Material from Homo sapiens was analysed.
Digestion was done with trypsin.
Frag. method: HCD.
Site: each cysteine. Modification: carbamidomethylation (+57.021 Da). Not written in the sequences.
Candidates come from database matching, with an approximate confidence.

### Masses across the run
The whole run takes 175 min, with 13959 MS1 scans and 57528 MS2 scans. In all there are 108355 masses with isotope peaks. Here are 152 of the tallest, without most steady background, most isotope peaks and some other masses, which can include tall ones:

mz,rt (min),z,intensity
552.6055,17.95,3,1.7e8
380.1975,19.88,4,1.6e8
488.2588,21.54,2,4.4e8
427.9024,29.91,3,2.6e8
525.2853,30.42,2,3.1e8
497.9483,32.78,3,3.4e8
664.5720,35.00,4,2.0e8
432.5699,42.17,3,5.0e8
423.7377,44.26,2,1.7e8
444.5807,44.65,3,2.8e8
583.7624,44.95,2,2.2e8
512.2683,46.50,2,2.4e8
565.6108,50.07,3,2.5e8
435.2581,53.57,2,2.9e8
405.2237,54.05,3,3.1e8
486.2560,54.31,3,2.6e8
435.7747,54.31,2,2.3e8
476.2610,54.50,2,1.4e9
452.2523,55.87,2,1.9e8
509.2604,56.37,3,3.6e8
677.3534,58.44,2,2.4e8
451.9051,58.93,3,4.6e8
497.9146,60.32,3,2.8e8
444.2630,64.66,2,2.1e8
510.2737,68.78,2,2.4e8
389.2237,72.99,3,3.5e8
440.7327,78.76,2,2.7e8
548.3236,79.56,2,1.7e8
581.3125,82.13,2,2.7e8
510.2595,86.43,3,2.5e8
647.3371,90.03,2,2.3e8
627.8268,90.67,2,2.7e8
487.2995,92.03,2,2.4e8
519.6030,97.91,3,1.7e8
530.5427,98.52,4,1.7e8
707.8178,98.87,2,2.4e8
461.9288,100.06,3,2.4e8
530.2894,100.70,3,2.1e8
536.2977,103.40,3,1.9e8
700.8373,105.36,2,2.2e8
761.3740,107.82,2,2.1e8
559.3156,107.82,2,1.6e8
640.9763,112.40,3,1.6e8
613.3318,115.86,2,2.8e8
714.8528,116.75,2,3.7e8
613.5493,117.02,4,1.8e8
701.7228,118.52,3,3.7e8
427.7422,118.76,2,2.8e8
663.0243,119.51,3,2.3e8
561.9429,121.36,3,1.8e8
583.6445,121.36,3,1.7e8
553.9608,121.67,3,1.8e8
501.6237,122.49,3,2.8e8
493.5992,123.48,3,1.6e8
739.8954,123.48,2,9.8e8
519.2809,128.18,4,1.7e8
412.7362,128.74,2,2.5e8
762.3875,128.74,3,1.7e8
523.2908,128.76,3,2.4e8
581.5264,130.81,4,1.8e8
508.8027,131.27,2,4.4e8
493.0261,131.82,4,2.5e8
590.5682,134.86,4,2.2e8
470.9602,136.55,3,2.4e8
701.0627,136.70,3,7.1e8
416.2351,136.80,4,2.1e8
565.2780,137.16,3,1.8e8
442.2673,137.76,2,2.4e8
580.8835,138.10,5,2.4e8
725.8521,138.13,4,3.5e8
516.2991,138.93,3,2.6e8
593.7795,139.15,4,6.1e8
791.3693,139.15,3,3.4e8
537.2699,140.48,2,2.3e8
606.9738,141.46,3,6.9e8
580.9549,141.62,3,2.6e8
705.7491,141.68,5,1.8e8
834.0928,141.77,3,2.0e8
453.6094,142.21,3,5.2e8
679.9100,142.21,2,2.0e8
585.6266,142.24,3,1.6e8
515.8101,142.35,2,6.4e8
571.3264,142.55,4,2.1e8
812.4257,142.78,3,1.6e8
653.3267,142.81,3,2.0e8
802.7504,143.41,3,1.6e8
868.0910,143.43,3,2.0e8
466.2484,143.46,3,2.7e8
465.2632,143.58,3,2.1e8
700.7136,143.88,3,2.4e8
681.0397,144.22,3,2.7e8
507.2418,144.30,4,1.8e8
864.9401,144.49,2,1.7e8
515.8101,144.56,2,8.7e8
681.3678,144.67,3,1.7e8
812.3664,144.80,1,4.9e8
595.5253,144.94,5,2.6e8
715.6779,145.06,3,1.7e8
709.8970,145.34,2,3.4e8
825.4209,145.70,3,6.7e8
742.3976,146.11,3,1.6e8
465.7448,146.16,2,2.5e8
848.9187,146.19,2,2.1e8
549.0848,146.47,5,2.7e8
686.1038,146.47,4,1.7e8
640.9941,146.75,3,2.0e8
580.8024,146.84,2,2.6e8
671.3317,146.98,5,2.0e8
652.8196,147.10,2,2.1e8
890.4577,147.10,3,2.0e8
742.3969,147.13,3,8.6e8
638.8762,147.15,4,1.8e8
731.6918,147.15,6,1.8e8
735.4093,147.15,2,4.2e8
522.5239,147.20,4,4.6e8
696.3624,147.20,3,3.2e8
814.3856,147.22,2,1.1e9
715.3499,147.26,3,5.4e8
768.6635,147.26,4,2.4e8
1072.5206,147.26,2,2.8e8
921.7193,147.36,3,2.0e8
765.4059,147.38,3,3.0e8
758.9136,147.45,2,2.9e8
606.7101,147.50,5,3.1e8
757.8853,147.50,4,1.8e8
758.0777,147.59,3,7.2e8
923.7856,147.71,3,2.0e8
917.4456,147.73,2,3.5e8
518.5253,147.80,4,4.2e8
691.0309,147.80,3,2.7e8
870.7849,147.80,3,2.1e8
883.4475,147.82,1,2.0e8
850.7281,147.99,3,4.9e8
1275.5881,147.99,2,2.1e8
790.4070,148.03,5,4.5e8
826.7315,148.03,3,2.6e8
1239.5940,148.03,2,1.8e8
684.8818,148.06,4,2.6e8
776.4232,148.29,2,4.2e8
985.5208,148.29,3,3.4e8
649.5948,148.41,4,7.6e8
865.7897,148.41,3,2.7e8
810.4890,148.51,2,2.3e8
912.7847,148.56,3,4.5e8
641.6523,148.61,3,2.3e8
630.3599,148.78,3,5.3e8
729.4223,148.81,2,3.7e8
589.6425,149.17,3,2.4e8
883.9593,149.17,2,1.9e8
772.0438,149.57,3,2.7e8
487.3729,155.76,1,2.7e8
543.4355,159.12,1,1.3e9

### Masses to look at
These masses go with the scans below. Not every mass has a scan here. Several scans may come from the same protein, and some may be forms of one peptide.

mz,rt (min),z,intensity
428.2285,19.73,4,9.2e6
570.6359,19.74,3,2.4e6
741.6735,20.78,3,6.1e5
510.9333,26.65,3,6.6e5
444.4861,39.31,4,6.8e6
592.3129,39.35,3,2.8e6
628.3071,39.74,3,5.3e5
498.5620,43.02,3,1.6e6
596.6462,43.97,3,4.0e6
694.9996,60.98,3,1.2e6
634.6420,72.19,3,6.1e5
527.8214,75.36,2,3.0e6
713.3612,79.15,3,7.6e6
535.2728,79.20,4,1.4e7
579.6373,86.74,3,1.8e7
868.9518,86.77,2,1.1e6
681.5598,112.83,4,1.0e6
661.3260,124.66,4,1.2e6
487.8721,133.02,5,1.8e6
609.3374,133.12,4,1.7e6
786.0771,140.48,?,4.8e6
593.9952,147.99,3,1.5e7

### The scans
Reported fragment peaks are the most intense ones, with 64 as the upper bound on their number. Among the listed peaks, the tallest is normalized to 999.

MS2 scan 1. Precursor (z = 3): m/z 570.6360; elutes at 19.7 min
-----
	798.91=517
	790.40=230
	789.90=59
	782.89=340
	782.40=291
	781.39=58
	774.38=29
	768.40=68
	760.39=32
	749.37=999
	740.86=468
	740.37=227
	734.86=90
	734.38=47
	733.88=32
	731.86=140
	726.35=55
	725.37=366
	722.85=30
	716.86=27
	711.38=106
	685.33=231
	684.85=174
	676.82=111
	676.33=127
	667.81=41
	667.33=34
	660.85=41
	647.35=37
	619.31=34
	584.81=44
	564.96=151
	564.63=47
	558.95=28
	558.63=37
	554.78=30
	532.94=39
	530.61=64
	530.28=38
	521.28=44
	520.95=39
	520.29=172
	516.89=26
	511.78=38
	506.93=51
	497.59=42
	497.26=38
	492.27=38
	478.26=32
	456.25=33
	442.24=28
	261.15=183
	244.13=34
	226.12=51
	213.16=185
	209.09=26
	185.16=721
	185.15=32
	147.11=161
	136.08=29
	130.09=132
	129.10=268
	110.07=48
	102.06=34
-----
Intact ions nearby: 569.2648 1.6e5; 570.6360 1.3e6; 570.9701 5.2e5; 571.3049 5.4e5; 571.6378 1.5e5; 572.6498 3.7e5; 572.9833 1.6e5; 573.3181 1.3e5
Top candidate: LVEAEERRHSLENK
Probability: 99%
Alternative assignments: none close
Protein: Isoform 4 of Citron Rho-interacting kinase (CIT, O14578-4)
Peak labels: 102.06 imm E; 110.07 imm H; 129.10 y1-H2O; 130.09 y1-NH3; 147.11 y1; 185.16 a2; 213.16 b2; 244.13 y2-NH3; 261.15 y2; 442.24 y7²⁺; 492.27 b8²⁺; 511.78 y8-NH3²⁺; 520.29 y8²⁺; 532.94 y13³⁺; 564.63 parent-H2O³⁺; 564.96 parent-NH3³⁺; 584.81 y9²⁺; 660.85 b11²⁺; 676.33 y11-NH3²⁺; 684.85 y11²⁺; 716.86 b12-NH3²⁺; 725.37 b12²⁺; 740.37 y12-H2O²⁺; 740.86 y12-NH3²⁺; 749.37 y12²⁺; 782.40 b13²⁺; 782.89 b13²⁺+i; 789.90 y13-H2O²⁺; 790.40 y13-NH3²⁺; 798.91 y13²⁺

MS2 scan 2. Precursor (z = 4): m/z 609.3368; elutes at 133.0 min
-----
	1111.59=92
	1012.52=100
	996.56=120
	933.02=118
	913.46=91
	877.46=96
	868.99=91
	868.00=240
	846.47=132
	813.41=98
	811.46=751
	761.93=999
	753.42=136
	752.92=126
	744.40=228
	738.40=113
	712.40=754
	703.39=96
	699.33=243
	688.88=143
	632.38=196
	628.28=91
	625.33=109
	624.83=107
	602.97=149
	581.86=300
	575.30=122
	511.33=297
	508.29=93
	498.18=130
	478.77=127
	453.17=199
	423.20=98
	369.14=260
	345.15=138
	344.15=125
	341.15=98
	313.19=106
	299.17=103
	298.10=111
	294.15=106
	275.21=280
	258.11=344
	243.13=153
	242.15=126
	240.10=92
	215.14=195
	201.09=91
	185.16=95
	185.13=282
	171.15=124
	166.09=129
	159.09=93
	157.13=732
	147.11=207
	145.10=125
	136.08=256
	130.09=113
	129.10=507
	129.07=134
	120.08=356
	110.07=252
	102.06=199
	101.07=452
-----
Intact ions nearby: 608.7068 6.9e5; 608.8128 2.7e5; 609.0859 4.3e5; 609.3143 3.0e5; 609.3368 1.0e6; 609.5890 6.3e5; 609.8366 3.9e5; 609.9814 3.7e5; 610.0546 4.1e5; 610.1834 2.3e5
Top candidate: ALQEGAEIVVCTPGRLIDHVKK at M+1
Probability: 99%
Alternative assignments: none close
Protein: ATP-dependent RNA helicase DDX42 (DDX42, Q86XP3)
Peak labels: 101.07 imm Q; 102.06 imm E; 110.07 imm H; 129.07 int(GA); 129.10 y1-H2O; 130.09 y1-NH3; 147.11 y1; 157.13 a2; 185.13 b2; 201.09 int(AE); 215.14 int(EI-CO); 240.10 int(QE-H2O); 242.15 int(LQ); 243.13 int(EI); 258.11 int(QE); 275.21 y2; 313.19 b3; 508.29 y13³⁺; 511.33 y4; 581.86 y10²⁺; 632.38 y11²⁺; 699.33 b7; 703.39 y12-H2O²⁺; 712.40 y12²⁺; 752.92 y13-H2O²⁺; 753.42 y13-NH3²⁺; 761.93 y13²⁺; 811.46 y14²⁺; 868.00 y15²⁺; 996.56 y18²⁺

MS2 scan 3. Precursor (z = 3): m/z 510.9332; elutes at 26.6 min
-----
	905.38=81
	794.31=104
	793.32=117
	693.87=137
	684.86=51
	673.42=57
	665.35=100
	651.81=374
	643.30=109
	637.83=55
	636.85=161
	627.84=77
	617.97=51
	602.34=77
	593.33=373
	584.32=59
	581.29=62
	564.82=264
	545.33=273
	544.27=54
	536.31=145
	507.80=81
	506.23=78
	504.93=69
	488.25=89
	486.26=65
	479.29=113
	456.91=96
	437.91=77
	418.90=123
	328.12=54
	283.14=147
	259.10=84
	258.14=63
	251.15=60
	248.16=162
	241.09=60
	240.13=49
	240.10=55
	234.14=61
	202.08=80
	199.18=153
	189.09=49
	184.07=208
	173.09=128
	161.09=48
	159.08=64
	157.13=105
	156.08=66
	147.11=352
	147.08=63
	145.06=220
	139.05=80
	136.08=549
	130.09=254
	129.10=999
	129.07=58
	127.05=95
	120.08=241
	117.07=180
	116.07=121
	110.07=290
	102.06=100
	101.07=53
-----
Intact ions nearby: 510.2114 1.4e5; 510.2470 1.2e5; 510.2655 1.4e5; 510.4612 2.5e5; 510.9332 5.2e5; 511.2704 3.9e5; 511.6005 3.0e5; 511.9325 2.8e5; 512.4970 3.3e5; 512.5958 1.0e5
Top candidate: GSGGSGGGGGGGLKPSITK
Probability: 99%
Alternative assignments: none close
Protein: Ras/Rap GTPase-activating protein SynGAP (SYNGAP1, Q96PV0)
Peak labels: 116.07 y2-NH3²⁺; 117.07 a2; 127.05 b2-H2O; 129.10 y1-H2O; 130.09 y1-NH3; 145.06 b2; 147.11 y1; 184.07 b3-H2O; 202.08 b3; 241.09 b4-H2O; 248.16 y2; 259.10 b4; 328.12 b5-H2O; 479.29 y10²⁺; 504.93 parent-H2O³⁺; 507.80 y11²⁺; 536.31 y12²⁺; 545.33 y5; 564.82 y13²⁺; 584.32 y14-H2O²⁺; 593.33 y14²⁺; 627.84 y15-H2O²⁺; 636.85 y15²⁺; 665.35 y16²⁺; 673.42 y6; 684.86 y17-H2O²⁺; 693.87 y17²⁺

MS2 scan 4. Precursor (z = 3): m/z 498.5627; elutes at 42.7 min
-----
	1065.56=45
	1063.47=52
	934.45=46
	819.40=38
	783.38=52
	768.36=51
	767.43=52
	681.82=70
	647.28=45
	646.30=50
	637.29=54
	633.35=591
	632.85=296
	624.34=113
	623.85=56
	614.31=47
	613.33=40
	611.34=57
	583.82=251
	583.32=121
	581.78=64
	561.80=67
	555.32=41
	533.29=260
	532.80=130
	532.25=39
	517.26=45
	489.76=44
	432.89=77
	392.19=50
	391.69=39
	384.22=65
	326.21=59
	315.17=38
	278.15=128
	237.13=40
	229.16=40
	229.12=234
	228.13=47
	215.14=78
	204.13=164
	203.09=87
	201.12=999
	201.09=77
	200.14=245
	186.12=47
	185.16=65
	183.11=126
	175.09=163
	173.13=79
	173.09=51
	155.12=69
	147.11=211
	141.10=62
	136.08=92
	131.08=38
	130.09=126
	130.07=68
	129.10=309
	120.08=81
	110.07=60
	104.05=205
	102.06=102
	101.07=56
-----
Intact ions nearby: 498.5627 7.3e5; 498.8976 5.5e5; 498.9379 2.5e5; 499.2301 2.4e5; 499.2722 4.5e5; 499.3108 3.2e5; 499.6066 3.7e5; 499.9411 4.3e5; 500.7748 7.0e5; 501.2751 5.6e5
Top candidate: MAEVEDQAARDMK
Probability: 99%
Alternative assignments: none close
Protein: ATP-dependent RNA helicase DDX42 (DDX42, Q86XP3)
Peak labels: 101.07 imm Q; 102.06 imm E; 104.05 imm M; 129.10 y1-H2O; 130.09 y1-NH3; 147.11 y1; 175.09 a2; 203.09 b2; 278.15 y2; 532.25 y9²⁺; 581.78 y10²⁺; 637.29 y11-H2O²⁺; 646.30 y11²⁺; 681.82 y12²⁺; 819.40 y7; 934.45 y8; 1063.47 y9

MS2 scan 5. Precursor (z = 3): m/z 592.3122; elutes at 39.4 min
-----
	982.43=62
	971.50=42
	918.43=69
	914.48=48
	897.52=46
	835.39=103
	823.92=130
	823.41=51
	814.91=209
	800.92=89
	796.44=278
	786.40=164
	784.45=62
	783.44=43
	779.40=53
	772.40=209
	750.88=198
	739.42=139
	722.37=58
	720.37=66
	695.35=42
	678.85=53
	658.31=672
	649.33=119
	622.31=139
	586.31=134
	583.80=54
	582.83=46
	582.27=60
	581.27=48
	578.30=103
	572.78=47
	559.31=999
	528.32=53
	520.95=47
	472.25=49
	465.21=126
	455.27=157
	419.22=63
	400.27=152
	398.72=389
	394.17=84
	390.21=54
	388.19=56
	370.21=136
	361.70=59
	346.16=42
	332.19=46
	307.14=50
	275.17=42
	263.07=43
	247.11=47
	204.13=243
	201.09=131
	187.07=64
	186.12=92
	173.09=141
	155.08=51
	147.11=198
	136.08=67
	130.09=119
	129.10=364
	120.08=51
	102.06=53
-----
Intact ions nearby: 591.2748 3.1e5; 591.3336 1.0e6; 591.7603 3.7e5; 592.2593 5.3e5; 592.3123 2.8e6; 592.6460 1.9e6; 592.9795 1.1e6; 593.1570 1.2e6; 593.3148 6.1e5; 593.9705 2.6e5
Top candidate: ISRDADCRAVVISGAGK
Probability: 99%
Alternative assignments: none close
Protein: Delta(3,5)-Delta(2,4)-dienoyl-CoA isomerase, mitochondrial (ECH1, Q13011)
Peak labels: 129.10 y1-H2O; 130.09 y1-NH3; 147.11 y1; 186.12 y2-H2O; 187.07 int(DA); 204.13 y2; 275.17 y3; 332.19 y4; 419.22 y5; 472.25 b4; 559.31 y11²⁺; 572.78 b10²⁺; 586.31 parent-H2O³⁺; 622.31 b11²⁺; 658.31 b6; 678.85 b12²⁺; 722.37 b13²⁺; 750.88 b14²⁺; 784.45 y9-NH3; 786.40 b15²⁺; 814.91 b16²⁺

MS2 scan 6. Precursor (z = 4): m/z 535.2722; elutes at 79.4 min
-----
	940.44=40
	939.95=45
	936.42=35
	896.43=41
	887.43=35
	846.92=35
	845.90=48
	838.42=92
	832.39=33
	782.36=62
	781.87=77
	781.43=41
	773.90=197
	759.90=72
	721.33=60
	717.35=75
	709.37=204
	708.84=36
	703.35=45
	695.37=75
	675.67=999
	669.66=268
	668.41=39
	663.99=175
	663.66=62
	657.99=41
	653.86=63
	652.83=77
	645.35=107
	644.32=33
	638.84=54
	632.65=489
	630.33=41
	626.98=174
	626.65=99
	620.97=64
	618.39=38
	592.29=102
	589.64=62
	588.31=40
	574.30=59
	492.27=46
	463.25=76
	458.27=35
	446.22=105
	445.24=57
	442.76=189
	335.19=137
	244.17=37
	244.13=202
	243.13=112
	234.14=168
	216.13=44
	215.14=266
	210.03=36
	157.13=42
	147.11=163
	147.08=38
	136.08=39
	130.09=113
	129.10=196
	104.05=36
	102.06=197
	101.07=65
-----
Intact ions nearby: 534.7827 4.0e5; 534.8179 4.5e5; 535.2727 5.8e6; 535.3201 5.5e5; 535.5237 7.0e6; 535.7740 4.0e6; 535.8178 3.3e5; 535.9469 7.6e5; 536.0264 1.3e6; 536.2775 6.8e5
Top candidate: LEEYERRLLSQEEQTSK
Probability: 99%
Alternative assignments: none close
Protein: Ras/Rap GTPase-activating protein SynGAP (SYNGAP1, Q96PV0)
Peak labels: 101.07 imm Q; 102.06 imm E; 129.10 y1-H2O; 130.09 y1-NH3; 136.08 imm Y; 147.11 y1; 215.14 a2; 216.13 y2-H2O; 234.14 y2; 243.13 b2; 335.19 y3; 445.24 y4-H2O; 446.22 y4-NH3; 463.25 y4; 492.27 y12³⁺; 589.64 y14³⁺; 592.29 y5; 632.65 y15³⁺; 645.35 b10²⁺; 675.67 y16³⁺; 709.37 b11²⁺; 721.33 y6; 773.90 b12²⁺; 838.42 b13²⁺; 936.42 y8

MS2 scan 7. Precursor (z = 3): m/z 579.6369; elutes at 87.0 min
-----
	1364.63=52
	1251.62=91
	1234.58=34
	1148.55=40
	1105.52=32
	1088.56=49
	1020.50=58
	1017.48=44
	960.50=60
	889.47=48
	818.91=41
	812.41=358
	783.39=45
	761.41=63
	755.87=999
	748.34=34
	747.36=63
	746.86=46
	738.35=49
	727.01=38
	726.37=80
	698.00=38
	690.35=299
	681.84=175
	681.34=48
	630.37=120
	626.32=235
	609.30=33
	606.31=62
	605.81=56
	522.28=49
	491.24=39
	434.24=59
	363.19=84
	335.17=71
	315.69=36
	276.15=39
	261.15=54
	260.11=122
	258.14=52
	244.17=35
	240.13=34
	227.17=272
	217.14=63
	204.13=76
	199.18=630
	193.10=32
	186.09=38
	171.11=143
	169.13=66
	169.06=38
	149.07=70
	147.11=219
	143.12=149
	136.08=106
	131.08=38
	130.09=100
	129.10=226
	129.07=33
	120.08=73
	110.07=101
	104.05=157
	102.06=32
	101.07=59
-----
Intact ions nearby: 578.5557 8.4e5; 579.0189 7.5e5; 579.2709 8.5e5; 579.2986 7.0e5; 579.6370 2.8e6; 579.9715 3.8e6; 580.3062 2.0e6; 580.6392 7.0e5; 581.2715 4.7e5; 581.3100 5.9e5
Top candidate: ILMQYQARLEQSEK
Probability: 99%
Alternative assignments: none close
Protein: Ras/Rap GTPase-activating protein SynGAP (SYNGAP1, Q96PV0)
Peak labels: 101.07 imm Q; 102.06 imm E; 104.05 imm M; 129.10 y1-H2O; 130.09 y1-NH3; 136.08 imm Y; 147.11 y1; 199.18 a2; 227.17 b2; 258.14 y2-H2O; 260.11 int(MQ); 276.15 y2; 363.19 y3; 491.24 y4; 626.32 y10²⁺; 681.34 y11-H2O²⁺; 681.84 y11-NH3²⁺; 690.35 y11²⁺; 746.86 y12-H2O²⁺; 747.36 y12-H2O²⁺+i; 755.87 y12²⁺; 812.41 y13²⁺; 889.47 y7; 960.50 y8; 1088.56 y9; 1251.62 y10

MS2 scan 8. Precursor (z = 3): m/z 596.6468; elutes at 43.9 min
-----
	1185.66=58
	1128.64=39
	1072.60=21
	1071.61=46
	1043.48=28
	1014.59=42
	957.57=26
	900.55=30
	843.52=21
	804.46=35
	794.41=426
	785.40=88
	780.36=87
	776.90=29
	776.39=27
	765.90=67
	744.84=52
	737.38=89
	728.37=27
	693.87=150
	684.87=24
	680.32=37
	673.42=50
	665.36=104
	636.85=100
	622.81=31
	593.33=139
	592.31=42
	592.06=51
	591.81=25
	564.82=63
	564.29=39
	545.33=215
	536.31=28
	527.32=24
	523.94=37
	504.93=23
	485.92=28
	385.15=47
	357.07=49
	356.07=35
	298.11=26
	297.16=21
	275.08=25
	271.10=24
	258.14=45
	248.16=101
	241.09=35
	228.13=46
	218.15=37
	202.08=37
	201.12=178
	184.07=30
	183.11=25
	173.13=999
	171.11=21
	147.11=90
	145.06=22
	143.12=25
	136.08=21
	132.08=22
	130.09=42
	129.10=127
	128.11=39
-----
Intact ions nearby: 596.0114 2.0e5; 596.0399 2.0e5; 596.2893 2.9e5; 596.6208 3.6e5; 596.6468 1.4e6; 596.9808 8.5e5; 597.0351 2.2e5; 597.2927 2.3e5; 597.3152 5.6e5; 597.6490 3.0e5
Relative to scan 3, this peptide measures about 257.14 Da heavier. Recurring here: scan 3's y5, y6, y12²⁺, y13²⁺, y14²⁺, y15²⁺, y16²⁺ and y17²⁺.
Top candidate: SIGGSGGSGGGGGGGLKPSITK
Probability: 99%
Alternative assignments: none close
Protein: Ras/Rap GTPase-activating protein SynGAP (SYNGAP1, Q96PV0)
Peak labels: 129.10 y1-H2O; 130.09 y1-NH3; 143.12 int(IG-CO); 145.06 int(GS); 147.11 y1; 171.11 int(IG); 173.13 a2; 183.11 b2-H2O; 184.07 int(GGS-H2O); 201.12 b2; 202.08 int(GGS); 228.13 int(IGG); 248.16 y2; 258.14 b3; 297.16 b4-H2O; 527.32 y5-H2O; 536.31 y12²⁺; 545.33 y5; 564.82 y13²⁺; 593.33 y14²⁺; 636.85 y15²⁺; 665.36 y16²⁺; 673.42 y6; 684.87 y17-H2O²⁺; 693.87 y17²⁺; 728.37 y18-H2O²⁺; 737.38 y18²⁺; 765.90 y19²⁺; 785.40 y20-H2O²⁺; 794.41 y20²⁺; 843.52 y8; 900.55 y9; 957.57 y10; 1014.59 y11; 1071.61 y12; 1128.64 y13; 1185.66 y14

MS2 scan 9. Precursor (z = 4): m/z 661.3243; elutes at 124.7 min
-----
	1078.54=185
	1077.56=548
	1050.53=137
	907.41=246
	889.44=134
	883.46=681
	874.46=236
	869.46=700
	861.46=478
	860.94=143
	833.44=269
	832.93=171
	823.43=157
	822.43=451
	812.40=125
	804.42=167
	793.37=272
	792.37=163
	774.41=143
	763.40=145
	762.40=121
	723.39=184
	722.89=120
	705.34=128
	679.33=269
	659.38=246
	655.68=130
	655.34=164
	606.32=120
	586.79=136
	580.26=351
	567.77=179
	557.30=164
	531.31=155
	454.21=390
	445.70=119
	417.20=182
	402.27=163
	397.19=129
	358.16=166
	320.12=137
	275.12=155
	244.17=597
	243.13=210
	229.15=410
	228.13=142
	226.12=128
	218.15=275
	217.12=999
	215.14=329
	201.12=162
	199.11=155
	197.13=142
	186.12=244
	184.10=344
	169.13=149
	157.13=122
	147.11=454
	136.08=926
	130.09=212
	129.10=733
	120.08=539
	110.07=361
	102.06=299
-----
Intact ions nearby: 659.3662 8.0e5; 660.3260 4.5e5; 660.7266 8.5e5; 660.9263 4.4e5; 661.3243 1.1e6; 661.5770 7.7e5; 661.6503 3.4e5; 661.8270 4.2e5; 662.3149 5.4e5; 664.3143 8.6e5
Top candidate: HHAAYVNNLNVTEEK[Succinyl]YQEALAK
Probability: 90%
Alternative assignments: none close
Protein: Superoxide dismutase [Mn], mitochondrial (SOD2, P04179)
Peak labels: 102.06 imm E; 110.07 imm H; 129.10 y1-H2O; 130.09 y1-NH3; 136.08 imm Y; 147.11 y1; 201.12 y2-NH3; 218.15 y2; 275.12 b2; 397.19 b7²⁺; 402.27 y4; 417.20 b4; 445.70 b8-NH3²⁺; 454.21 b8²⁺; 531.31 y5; 567.77 b10²⁺; 580.26 b5; 659.38 y6; 679.33 b6; 705.34 y11²⁺; 793.37 b7; 804.42 y7-H2O; 822.43 y7; 907.41 b8

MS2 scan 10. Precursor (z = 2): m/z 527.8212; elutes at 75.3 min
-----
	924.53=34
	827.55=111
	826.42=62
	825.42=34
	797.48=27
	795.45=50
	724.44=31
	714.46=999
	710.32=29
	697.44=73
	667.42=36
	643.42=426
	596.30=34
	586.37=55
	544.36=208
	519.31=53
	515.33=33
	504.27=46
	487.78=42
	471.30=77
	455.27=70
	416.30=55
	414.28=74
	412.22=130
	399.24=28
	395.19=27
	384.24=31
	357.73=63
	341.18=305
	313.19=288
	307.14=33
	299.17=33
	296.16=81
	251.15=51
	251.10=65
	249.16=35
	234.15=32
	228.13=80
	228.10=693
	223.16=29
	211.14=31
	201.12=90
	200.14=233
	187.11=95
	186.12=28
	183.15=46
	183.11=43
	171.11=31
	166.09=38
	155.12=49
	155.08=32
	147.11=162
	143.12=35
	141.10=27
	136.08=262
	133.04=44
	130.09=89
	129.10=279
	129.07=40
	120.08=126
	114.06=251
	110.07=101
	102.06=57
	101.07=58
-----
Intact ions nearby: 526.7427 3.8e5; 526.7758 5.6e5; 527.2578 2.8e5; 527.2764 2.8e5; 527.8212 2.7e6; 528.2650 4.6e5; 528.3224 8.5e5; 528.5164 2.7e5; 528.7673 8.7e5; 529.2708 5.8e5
Top candidate: [Acetyl]-ANIAVQRIK
Probability: 99%
Alternative assignments: none close
Protein: Ubiquitin-conjugating enzyme E2 K (UBE2K, P61086)
Peak labels: 101.07 imm Q; 114.06 b1; 129.10 y1-H2O; 130.09 y1-NH3; 143.12 int(AV-CO); 147.11 y1; 171.11 int(AV); 228.10 b2; 299.17 int(NIA); 313.19 a3; 341.18 b3; 357.73 y6²⁺; 384.24 int(VQR); 395.19 b4-NH3; 412.22 b4; 414.28 y7²⁺; 416.30 y3; 455.27 int(AVQR); 471.30 y8²⁺; 519.31 parent-NH3²⁺; 544.36 y4; 643.42 y5; 697.44 y6-NH3; 714.46 y6; 795.45 b7; 827.55 y7

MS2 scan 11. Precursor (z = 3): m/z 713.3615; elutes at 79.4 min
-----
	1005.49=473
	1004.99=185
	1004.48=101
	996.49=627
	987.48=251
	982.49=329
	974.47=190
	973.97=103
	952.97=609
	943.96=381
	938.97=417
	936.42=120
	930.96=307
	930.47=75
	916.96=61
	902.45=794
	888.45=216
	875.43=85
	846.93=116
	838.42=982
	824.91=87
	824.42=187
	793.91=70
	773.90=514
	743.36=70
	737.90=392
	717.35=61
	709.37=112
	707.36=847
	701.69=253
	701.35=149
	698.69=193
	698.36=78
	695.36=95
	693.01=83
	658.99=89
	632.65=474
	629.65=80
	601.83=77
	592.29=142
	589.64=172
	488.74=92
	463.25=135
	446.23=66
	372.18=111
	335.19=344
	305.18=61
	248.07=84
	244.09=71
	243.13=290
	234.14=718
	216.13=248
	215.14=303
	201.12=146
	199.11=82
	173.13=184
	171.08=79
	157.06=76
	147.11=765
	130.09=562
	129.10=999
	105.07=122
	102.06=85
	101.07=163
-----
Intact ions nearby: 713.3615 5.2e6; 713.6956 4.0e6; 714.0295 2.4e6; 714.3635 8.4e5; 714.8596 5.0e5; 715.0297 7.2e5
Same neutral mass as scan 6, at another charge and at about the same time. Recurring here: scan 6's y1, y2, y3, y4, y5, y8, y14³⁺ and y15³⁺.
Top candidate: LEEYERRLLSQEEQTSK
Probability: 99%
Alternative assignments: none close
Protein: Ras/Rap GTPase-activating protein SynGAP (SYNGAP1, Q96PV0)
Peak labels: 101.07 imm Q; 102.06 imm E; 129.10 y1-H2O; 130.09 y1-NH3; 147.11 y1; 173.13 int(LS-CO); 201.12 int(LS); 215.14 a2; 216.13 y2-H2O; 234.14 y2; 243.13 b2; 335.19 y3; 372.18 b3; 446.23 y4-NH3; 463.25 y4; 488.74 b7²⁺; 589.64 y14³⁺; 592.29 y5; 601.83 b9²⁺; 632.65 y15³⁺; 707.36 parent-H2O³⁺; 709.37 b11²⁺; 737.90 y12²⁺; 773.90 b12²⁺; 793.91 y13-NH3²⁺; 838.42 b13²⁺; 902.45 b14²⁺; 936.42 y8; 943.96 b15-H2O²⁺; 952.97 b15²⁺; 987.48 b16-H2O²⁺; 996.49 b16²⁺; 1004.48 y16-NH3²⁺; 1004.99 y16-NH3²⁺+i

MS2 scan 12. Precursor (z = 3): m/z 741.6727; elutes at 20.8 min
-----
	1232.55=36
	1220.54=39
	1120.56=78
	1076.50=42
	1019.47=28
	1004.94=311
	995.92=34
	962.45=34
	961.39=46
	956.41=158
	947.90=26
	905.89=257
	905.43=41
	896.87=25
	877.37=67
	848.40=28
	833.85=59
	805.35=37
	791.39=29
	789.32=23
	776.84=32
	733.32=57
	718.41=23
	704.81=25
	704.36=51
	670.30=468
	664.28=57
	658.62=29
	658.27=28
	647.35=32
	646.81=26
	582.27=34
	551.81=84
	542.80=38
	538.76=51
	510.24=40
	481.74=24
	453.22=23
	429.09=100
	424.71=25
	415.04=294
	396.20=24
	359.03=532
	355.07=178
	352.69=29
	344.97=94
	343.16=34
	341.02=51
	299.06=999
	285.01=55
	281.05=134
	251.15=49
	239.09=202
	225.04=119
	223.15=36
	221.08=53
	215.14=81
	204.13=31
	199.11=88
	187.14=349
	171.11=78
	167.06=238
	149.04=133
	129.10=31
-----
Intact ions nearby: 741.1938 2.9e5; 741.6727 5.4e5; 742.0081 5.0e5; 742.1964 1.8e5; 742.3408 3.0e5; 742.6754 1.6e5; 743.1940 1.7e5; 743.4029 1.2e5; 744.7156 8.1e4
Top candidate: TLPTGSGGSGGMGSGGGGGSGGGSGGKGK
Probability: 99%
Alternative assignments: none close
Protein: Ras/Rap GTPase-activating protein SynGAP (SYNGAP1, Q96PV0)
Peak labels: 129.10 y1-H2O; 187.14 a2; 204.13 y2; 215.14 b2; 352.69 y9²⁺; 396.20 y10²⁺; 424.71 y11²⁺; 453.22 y12²⁺; 481.74 y13²⁺; 510.24 y14²⁺; 538.76 y15²⁺; 582.27 y16²⁺; 647.35 y8; 670.30 y27³⁺; 704.36 y9; 704.81 y19²⁺; 733.32 y20²⁺; 776.84 y21²⁺; 791.39 y10; 805.35 y22²⁺; 833.85 y23²⁺; 877.37 y24²⁺; 896.87 y25-H2O²⁺; 905.43 y12; 905.89 y25²⁺; 947.90 y26-NH3²⁺; 956.41 y26²⁺; 962.45 y13; 995.92 y27-H2O²⁺; 1004.94 y27²⁺; 1019.47 y14; 1076.50 y15

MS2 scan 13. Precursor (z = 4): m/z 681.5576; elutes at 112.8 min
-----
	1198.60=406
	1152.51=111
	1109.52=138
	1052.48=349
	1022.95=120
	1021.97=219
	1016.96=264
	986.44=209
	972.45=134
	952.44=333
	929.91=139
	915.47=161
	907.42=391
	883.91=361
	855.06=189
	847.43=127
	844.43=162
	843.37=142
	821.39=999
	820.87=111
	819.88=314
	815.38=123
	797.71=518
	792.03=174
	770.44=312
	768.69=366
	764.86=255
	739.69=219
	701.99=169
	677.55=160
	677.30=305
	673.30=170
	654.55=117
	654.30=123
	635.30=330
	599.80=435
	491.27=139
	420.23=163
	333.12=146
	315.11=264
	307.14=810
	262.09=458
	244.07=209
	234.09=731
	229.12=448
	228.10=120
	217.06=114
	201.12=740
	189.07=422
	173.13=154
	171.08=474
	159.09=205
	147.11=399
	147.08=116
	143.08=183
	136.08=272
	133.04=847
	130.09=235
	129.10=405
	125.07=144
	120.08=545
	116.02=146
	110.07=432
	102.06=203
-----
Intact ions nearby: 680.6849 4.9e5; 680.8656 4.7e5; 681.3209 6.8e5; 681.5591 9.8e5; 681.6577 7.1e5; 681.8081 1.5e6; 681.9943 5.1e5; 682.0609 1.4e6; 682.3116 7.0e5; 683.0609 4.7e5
Top candidate: CTASSLAEHQANLRMCCELALCK
Probability: 99%
Alternative assignments: none close
Protein: Ras/Rap GTPase-activating protein SynGAP (SYNGAP1, Q96PV0)
Peak labels: 102.06 imm E; 110.07 imm H; 129.10 y1-H2O; 130.09 y1-NH3; 133.04 a1; 147.11 y1; 173.13 int(SL-CO); 201.12 int(SL); 234.09 a2; 244.07 b2-H2O; 262.09 b2; 307.14 y2; 315.11 b3-H2O; 333.12 b3; 420.23 y3; 491.27 y4; 635.30 y15³⁺; 673.30 b7-H2O; 677.30 parent-NH3⁴⁺; 677.55 parent-NH3⁴⁺+i; 701.99 y17³⁺; 739.69 y18³⁺; 768.69 y19³⁺; 797.71 y20³⁺; 819.88 y13²⁺; 821.39 y21³⁺; 855.06 y22³⁺; 883.91 y14²⁺; 952.44 y15²⁺; 1016.96 y16²⁺; 1052.48 y17²⁺; 1152.51 b20²⁺

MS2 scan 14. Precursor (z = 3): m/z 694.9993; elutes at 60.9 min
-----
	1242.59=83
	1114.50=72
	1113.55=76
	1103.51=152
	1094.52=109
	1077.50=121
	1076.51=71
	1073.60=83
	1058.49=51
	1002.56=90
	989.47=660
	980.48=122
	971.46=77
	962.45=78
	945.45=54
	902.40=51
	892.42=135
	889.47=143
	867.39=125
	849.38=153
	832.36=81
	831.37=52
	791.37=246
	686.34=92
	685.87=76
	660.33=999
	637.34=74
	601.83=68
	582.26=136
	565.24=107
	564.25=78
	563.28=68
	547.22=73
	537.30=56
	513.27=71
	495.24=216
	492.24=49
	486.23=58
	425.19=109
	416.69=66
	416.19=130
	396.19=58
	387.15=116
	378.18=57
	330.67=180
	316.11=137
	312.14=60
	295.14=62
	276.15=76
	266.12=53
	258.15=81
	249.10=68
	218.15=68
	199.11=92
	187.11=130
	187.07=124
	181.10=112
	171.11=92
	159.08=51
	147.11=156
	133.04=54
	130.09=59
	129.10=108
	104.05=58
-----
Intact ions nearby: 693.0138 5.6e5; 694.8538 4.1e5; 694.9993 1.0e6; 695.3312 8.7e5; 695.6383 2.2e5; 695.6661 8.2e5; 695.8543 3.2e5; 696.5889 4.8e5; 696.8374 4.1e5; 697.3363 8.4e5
Top candidate: QHSQTPSTLNPTMPASERT
Probability: 99%
Alternative assignments: none close
Protein: Ras/Rap GTPase-activating protein SynGAP (SYNGAP1, Q96PV0)
Peak labels: 104.05 imm M; 159.08 int(AS); 171.11 int(TP-CO); 181.10 int(TP-H2O); 199.11 int(TP); 249.10 b2-NH3; 266.12 b2; 330.67 y6²⁺; 396.19 y7²⁺; 425.19 b8-H2O²⁺; 486.23 y9-H2O²⁺; 492.24 y4; 495.24 y9²⁺; 513.27 int(PSTLN); 563.28 y5; 564.25 b5-H2O; 565.24 b5-NH3; 582.26 b5; 660.33 y6; 791.37 y7; 849.38 b8-H2O; 867.39 b8; 892.42 y8; 971.46 y9-H2O; 980.48 b9; 989.47 y9; 1076.51 b10-H2O; 1077.50 b10-NH3; 1094.52 b10; 1103.51 y10

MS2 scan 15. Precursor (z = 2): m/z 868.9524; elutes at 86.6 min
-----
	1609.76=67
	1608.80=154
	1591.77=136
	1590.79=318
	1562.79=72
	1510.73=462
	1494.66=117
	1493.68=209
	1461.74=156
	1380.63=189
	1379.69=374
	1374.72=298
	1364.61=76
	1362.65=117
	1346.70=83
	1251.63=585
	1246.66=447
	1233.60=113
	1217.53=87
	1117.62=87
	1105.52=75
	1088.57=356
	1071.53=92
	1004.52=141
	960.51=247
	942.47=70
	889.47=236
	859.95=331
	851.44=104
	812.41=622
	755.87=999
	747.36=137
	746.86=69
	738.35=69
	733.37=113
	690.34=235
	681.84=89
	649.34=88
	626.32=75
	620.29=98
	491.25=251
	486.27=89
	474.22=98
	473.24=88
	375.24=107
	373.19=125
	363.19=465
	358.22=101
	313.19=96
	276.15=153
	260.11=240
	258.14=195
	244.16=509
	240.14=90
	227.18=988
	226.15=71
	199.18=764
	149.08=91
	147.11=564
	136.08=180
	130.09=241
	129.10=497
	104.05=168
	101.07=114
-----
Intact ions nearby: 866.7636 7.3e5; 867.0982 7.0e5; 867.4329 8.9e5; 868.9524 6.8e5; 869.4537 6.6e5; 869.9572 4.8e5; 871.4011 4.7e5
The same neutral mass as scan 7, in a different charge state and at about the same time. Recurring here: that scan's y7, y8, y9, y10, y10²⁺, y11²⁺, y12²⁺ and y13²⁺.
Top candidate: ILMQYQARLEQSEK
Probability: 99%
Alternative assignments: none close
Protein: Ras/Rap GTPase-activating protein SynGAP (SYNGAP1, Q96PV0)
Peak labels: 101.07 imm Q; 104.05 imm M; 129.10 y1-H2O; 130.09 y1-NH3; 136.08 imm Y; 147.11 y1; 199.18 a2; 227.18 b2; 258.14 y2-H2O; 260.11 int(MQ); 276.15 y2; 358.22 b3; 363.19 y3; 373.19 int(LMQ); 473.24 y4-H2O; 474.22 y4-NH3; 486.27 b4; 491.25 y4; 620.29 y5; 626.32 y10²⁺; 649.34 b5; 681.84 y11-NH3²⁺; 690.34 y11²⁺; 733.37 y6; 746.86 y12-H2O²⁺; 747.36 y12-NH3²⁺; 755.87 y12²⁺; 812.41 y13²⁺; 859.95 parent-H2O²⁺; 889.47 y7; 960.51 y8; 1004.52 b8; 1088.57 y9; 1117.62 b9; 1246.66 b10; 1251.63 y10; 1362.65 y11-NH3; 1374.72 b11; 1379.69 y11; 1461.74 b12; 1510.73 y12; 1590.79 b13

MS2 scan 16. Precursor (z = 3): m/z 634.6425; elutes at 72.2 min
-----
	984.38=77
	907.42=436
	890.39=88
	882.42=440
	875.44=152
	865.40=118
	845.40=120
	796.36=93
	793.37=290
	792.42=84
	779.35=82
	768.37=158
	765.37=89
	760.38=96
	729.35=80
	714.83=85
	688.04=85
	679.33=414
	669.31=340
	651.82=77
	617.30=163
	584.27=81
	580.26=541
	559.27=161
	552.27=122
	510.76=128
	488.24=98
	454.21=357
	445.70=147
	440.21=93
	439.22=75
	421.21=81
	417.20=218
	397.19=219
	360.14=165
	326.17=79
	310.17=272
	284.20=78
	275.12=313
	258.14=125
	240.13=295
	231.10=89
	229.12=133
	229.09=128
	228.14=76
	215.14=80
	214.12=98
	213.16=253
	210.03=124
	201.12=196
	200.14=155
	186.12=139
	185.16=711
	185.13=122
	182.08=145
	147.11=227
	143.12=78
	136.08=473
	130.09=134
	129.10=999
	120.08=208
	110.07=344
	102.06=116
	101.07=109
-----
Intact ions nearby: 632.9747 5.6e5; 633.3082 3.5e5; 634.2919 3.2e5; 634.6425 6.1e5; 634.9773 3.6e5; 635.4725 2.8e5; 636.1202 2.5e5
Compared with scan 9, this peptide measures about 740.36 Da lighter. Recurring here: scan 9's b2, b4, b5, b6, b7, b7²⁺, b8 and b8²⁺.
Top candidate: HHAAYVNNLNVTEEKY
Probability: 99%
Alternative assignments: none close
Protein: Superoxide dismutase [Mn], mitochondrial (SOD2, P04179)
Peak labels: 102.06 imm E; 110.07 imm H; 136.08 imm Y; 182.08 y1; 186.12 int(VN-CO); 200.14 int(NL-CO); 201.12 int(VT); 214.12 int(VN); 228.14 int(NL); 229.09 int(NN); 231.10 int(TE); 240.13 int(EK-H2O); 258.14 int(EK); 275.12 b2; 310.17 y2; 360.14 int(TEE); 397.19 b7²⁺; 417.20 b4; 421.21 y3-H2O; 439.22 y3; 445.70 b8-NH3²⁺; 454.21 b8²⁺; 510.76 b9²⁺; 552.27 a5; 559.27 b10-NH3²⁺; 580.26 b5; 617.30 b11²⁺; 669.31 y5; 679.33 b6; 768.37 y6; 793.37 b7; 865.40 y7-NH3; 882.42 y7; 890.39 b8-NH3; 907.42 b8

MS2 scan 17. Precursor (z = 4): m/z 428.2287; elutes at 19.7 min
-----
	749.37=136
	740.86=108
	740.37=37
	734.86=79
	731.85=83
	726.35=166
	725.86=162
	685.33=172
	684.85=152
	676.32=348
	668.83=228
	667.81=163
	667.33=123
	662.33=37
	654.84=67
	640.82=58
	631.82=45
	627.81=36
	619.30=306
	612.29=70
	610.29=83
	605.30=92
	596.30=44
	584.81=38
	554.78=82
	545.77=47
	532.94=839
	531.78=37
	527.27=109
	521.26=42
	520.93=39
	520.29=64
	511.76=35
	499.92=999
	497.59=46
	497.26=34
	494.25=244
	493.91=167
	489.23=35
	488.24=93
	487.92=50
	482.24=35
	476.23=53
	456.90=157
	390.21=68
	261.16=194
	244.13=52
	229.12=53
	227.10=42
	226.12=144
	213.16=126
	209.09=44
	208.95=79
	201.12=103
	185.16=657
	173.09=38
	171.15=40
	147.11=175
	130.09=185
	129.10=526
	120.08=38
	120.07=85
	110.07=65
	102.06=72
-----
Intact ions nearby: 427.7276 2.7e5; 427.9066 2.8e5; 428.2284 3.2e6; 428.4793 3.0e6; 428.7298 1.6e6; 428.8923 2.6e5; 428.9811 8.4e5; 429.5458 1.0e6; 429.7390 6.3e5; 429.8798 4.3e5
The same neutral mass as scan 1, at another charge and at about the same time. The peaks in common include scan 1's b2, y1, y2, y8²⁺, y9²⁺, y11²⁺, y12²⁺ and y13³⁺.
Top candidate: LVEAEERRHSLENK
Probability: 98%
Alternative assignments: none close
Protein: Isoform 4 of Citron Rho-interacting kinase (CIT, O14578-4)
Peak labels: 102.06 imm E; 110.07 imm H; 129.10 y1-H2O; 130.09 y1-NH3; 147.11 y1; 185.16 a2; 201.12 int(SL); 213.16 b2; 229.12 int(VE); 244.13 y2-NH3; 261.16 y2; 390.21 y9³⁺; 456.90 y11³⁺; 499.92 y12³⁺; 520.29 y8²⁺; 532.94 y13³⁺; 584.81 y9²⁺; 640.82 y10-NH3²⁺; 684.85 y11²⁺; 740.37 y12-H2O²⁺; 740.86 y12-NH3²⁺; 749.37 y12²⁺

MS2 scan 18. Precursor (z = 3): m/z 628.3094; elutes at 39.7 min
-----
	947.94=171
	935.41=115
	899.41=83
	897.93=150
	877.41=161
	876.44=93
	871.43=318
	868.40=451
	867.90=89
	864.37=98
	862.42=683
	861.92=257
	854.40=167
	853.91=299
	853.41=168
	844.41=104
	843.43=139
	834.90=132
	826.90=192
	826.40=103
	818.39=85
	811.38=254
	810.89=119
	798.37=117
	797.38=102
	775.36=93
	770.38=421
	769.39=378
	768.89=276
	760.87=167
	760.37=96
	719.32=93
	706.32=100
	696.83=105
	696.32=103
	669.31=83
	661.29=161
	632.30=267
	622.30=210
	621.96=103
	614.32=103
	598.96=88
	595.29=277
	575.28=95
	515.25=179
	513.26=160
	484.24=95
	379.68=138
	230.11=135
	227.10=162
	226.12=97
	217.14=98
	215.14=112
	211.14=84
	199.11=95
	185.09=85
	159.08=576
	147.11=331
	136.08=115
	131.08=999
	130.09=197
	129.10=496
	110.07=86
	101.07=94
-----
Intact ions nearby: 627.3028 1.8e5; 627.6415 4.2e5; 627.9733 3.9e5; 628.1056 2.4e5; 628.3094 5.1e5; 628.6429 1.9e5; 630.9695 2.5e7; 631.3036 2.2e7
Top candidate: SAADARYEAACNRLANK at M+2
Probability: 80%
Alternative assignments: SAADARYEAACNRLAN[Deamidated]K at M+1, probability 15%
A deamidated peptide is hard to tell from a heavier isotope of the unmodified one.
Protein: Integrin-linked kinase-associated serine/threonine phosphatase 2C (ILKAP, Q9H0C8)
Peak labels, taking the likeliest candidate: 129.10 y1-H2O; 130.09 y1-NH3; 131.08 y2²⁺; 136.08 imm Y; 147.11 y1; 159.08 b2; 230.11 b3; 621.96 parent-NH3³⁺; 622.30 parent-NH3³⁺+i; 760.37 y13-NH3²⁺; 760.87 y13-NH3²⁺+i; 768.89 y13²⁺; 769.39 y13²⁺+i; 775.36 b14²⁺; 810.89 b15²⁺; 826.40 y14²⁺; 826.90 y14²⁺+i; 853.41 y15-NH3²⁺; 853.91 y15-NH3²⁺+i; 861.92 y15²⁺; 862.42 y15²⁺+i; 864.37 b8; 867.90 b16²⁺; 868.40 b16²⁺+i; 935.41 b9

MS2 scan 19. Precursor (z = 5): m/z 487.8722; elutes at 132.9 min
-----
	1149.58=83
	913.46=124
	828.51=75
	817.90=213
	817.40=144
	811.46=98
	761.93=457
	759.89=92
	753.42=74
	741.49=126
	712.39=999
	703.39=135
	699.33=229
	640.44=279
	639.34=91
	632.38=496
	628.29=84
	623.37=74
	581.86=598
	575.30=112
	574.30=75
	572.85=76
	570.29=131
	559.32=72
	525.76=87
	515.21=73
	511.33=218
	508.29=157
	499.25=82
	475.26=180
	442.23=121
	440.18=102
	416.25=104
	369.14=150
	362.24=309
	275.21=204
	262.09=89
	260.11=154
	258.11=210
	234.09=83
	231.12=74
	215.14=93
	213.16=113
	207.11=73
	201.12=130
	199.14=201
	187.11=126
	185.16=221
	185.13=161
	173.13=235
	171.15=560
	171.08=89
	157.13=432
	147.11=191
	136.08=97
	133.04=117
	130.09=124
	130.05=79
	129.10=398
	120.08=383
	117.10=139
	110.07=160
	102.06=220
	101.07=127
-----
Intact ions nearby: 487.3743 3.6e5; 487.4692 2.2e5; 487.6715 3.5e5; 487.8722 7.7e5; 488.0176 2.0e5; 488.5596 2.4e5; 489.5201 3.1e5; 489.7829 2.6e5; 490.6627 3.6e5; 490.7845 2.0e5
Top candidate: ALQEGAEIVVCTPGRLIDHVKK at M+2
Probability: 99%
Alternative assignments: none close
Protein: ATP-dependent RNA helicase DDX42 (DDX42, Q86XP3)
Peak labels: 101.07 imm Q; 102.06 imm E; 110.07 imm H; 129.10 y1-H2O; 130.09 y1-NH3; 133.04 imm C(cam); 147.11 y1; 157.13 a2; 171.15 int(VV-CO); 185.13 b2; 185.16 int(IV-CO); 199.14 int(VV); 213.16 int(IV); 234.09 int(CT-CO); 258.11 int(QE); 260.11 int(VC); 262.09 int(CT); 275.21 y2; 442.23 b4; 475.26 y12³⁺; 499.25 b5; 508.29 y13³⁺; 511.33 y4; 570.29 b6; 572.85 y10-H2O²⁺; 581.86 y10²⁺; 623.37 y11-H2O²⁺; 632.38 y11²⁺; 699.33 b7; 703.39 y12-H2O²⁺; 712.39 y12²⁺; 753.42 y13-NH3²⁺; 761.93 y13²⁺; 811.46 y14²⁺

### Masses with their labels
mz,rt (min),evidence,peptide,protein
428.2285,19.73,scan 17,LVEAEERRHSLENK,CIT
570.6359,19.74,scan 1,LVEAEERRHSLENK,CIT
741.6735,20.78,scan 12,TLPTGSGGSGGMGSGGGGGSGGGSGGKGK,SYNGAP1
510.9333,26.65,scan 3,GSGGSGGGGGGGLKPSITK,SYNGAP1
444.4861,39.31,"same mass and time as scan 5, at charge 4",ISRDADCRAVVISGAGK,ECH1
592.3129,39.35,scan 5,ISRDADCRAVVISGAGK,ECH1
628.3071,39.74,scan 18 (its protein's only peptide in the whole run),SAADARYEAACNRLANK at M+2 (uncertain),ILKAP (rests on one peptide)
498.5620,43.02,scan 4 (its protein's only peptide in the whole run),MAEVEDQAARDMK,DDX42 (rests on one peptide)
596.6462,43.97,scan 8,SIGGSGGSGGGGGGGLKPSITK,SYNGAP1
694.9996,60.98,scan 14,QHSQTPSTLNPTMPASERT,SYNGAP1
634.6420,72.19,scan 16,HHAAYVNNLNVTEEKY,SOD2
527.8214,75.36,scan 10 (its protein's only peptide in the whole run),[Acetyl]-ANIAVQRIK,UBE2K (rests on one peptide)
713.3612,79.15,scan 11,LEEYERRLLSQEEQTSK,SYNGAP1
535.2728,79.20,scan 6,LEEYERRLLSQEEQTSK,SYNGAP1
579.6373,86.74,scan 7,ILMQYQARLEQSEK,SYNGAP1
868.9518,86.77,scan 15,ILMQYQARLEQSEK,SYNGAP1
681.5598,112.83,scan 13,CTASSLAEHQANLRMCCELALCK,SYNGAP1
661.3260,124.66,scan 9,HHAAYVNNLNVTEEK[Succinyl]YQEALAK,SOD2
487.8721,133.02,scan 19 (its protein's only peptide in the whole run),ALQEGAEIVVCTPGRLIDHVKK at M+2,DDX42 (rests on one peptide)
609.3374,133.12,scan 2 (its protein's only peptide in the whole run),ALQEGAEIVVCTPGRLIDHVKK at M+1,DDX42 (rests on one peptide)
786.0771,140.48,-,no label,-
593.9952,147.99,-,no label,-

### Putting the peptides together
- Scans 2, 4 and 19: 2 peptides of ATP-dependent RNA helicase DDX42 (DDX42, Q86XP3). These scans cover residues 120-132 and 372-393 of its 938 residues.
- Scans 3, 6, 7, 8, 11, 12, 13, 14 and 15: 7 peptides of Ras/Rap GTPase-activating protein SynGAP (SYNGAP1, Q96PV0). These scans cover residues 366-394, 531-553, 1114-1154 and 1216-1246 of its 1343 residues.
- Scans 9 and 16: 2 peptides of Superoxide dismutase [Mn], mitochondrial (SOD2, P04179). These scans cover residues 54-75 of its 222 residues.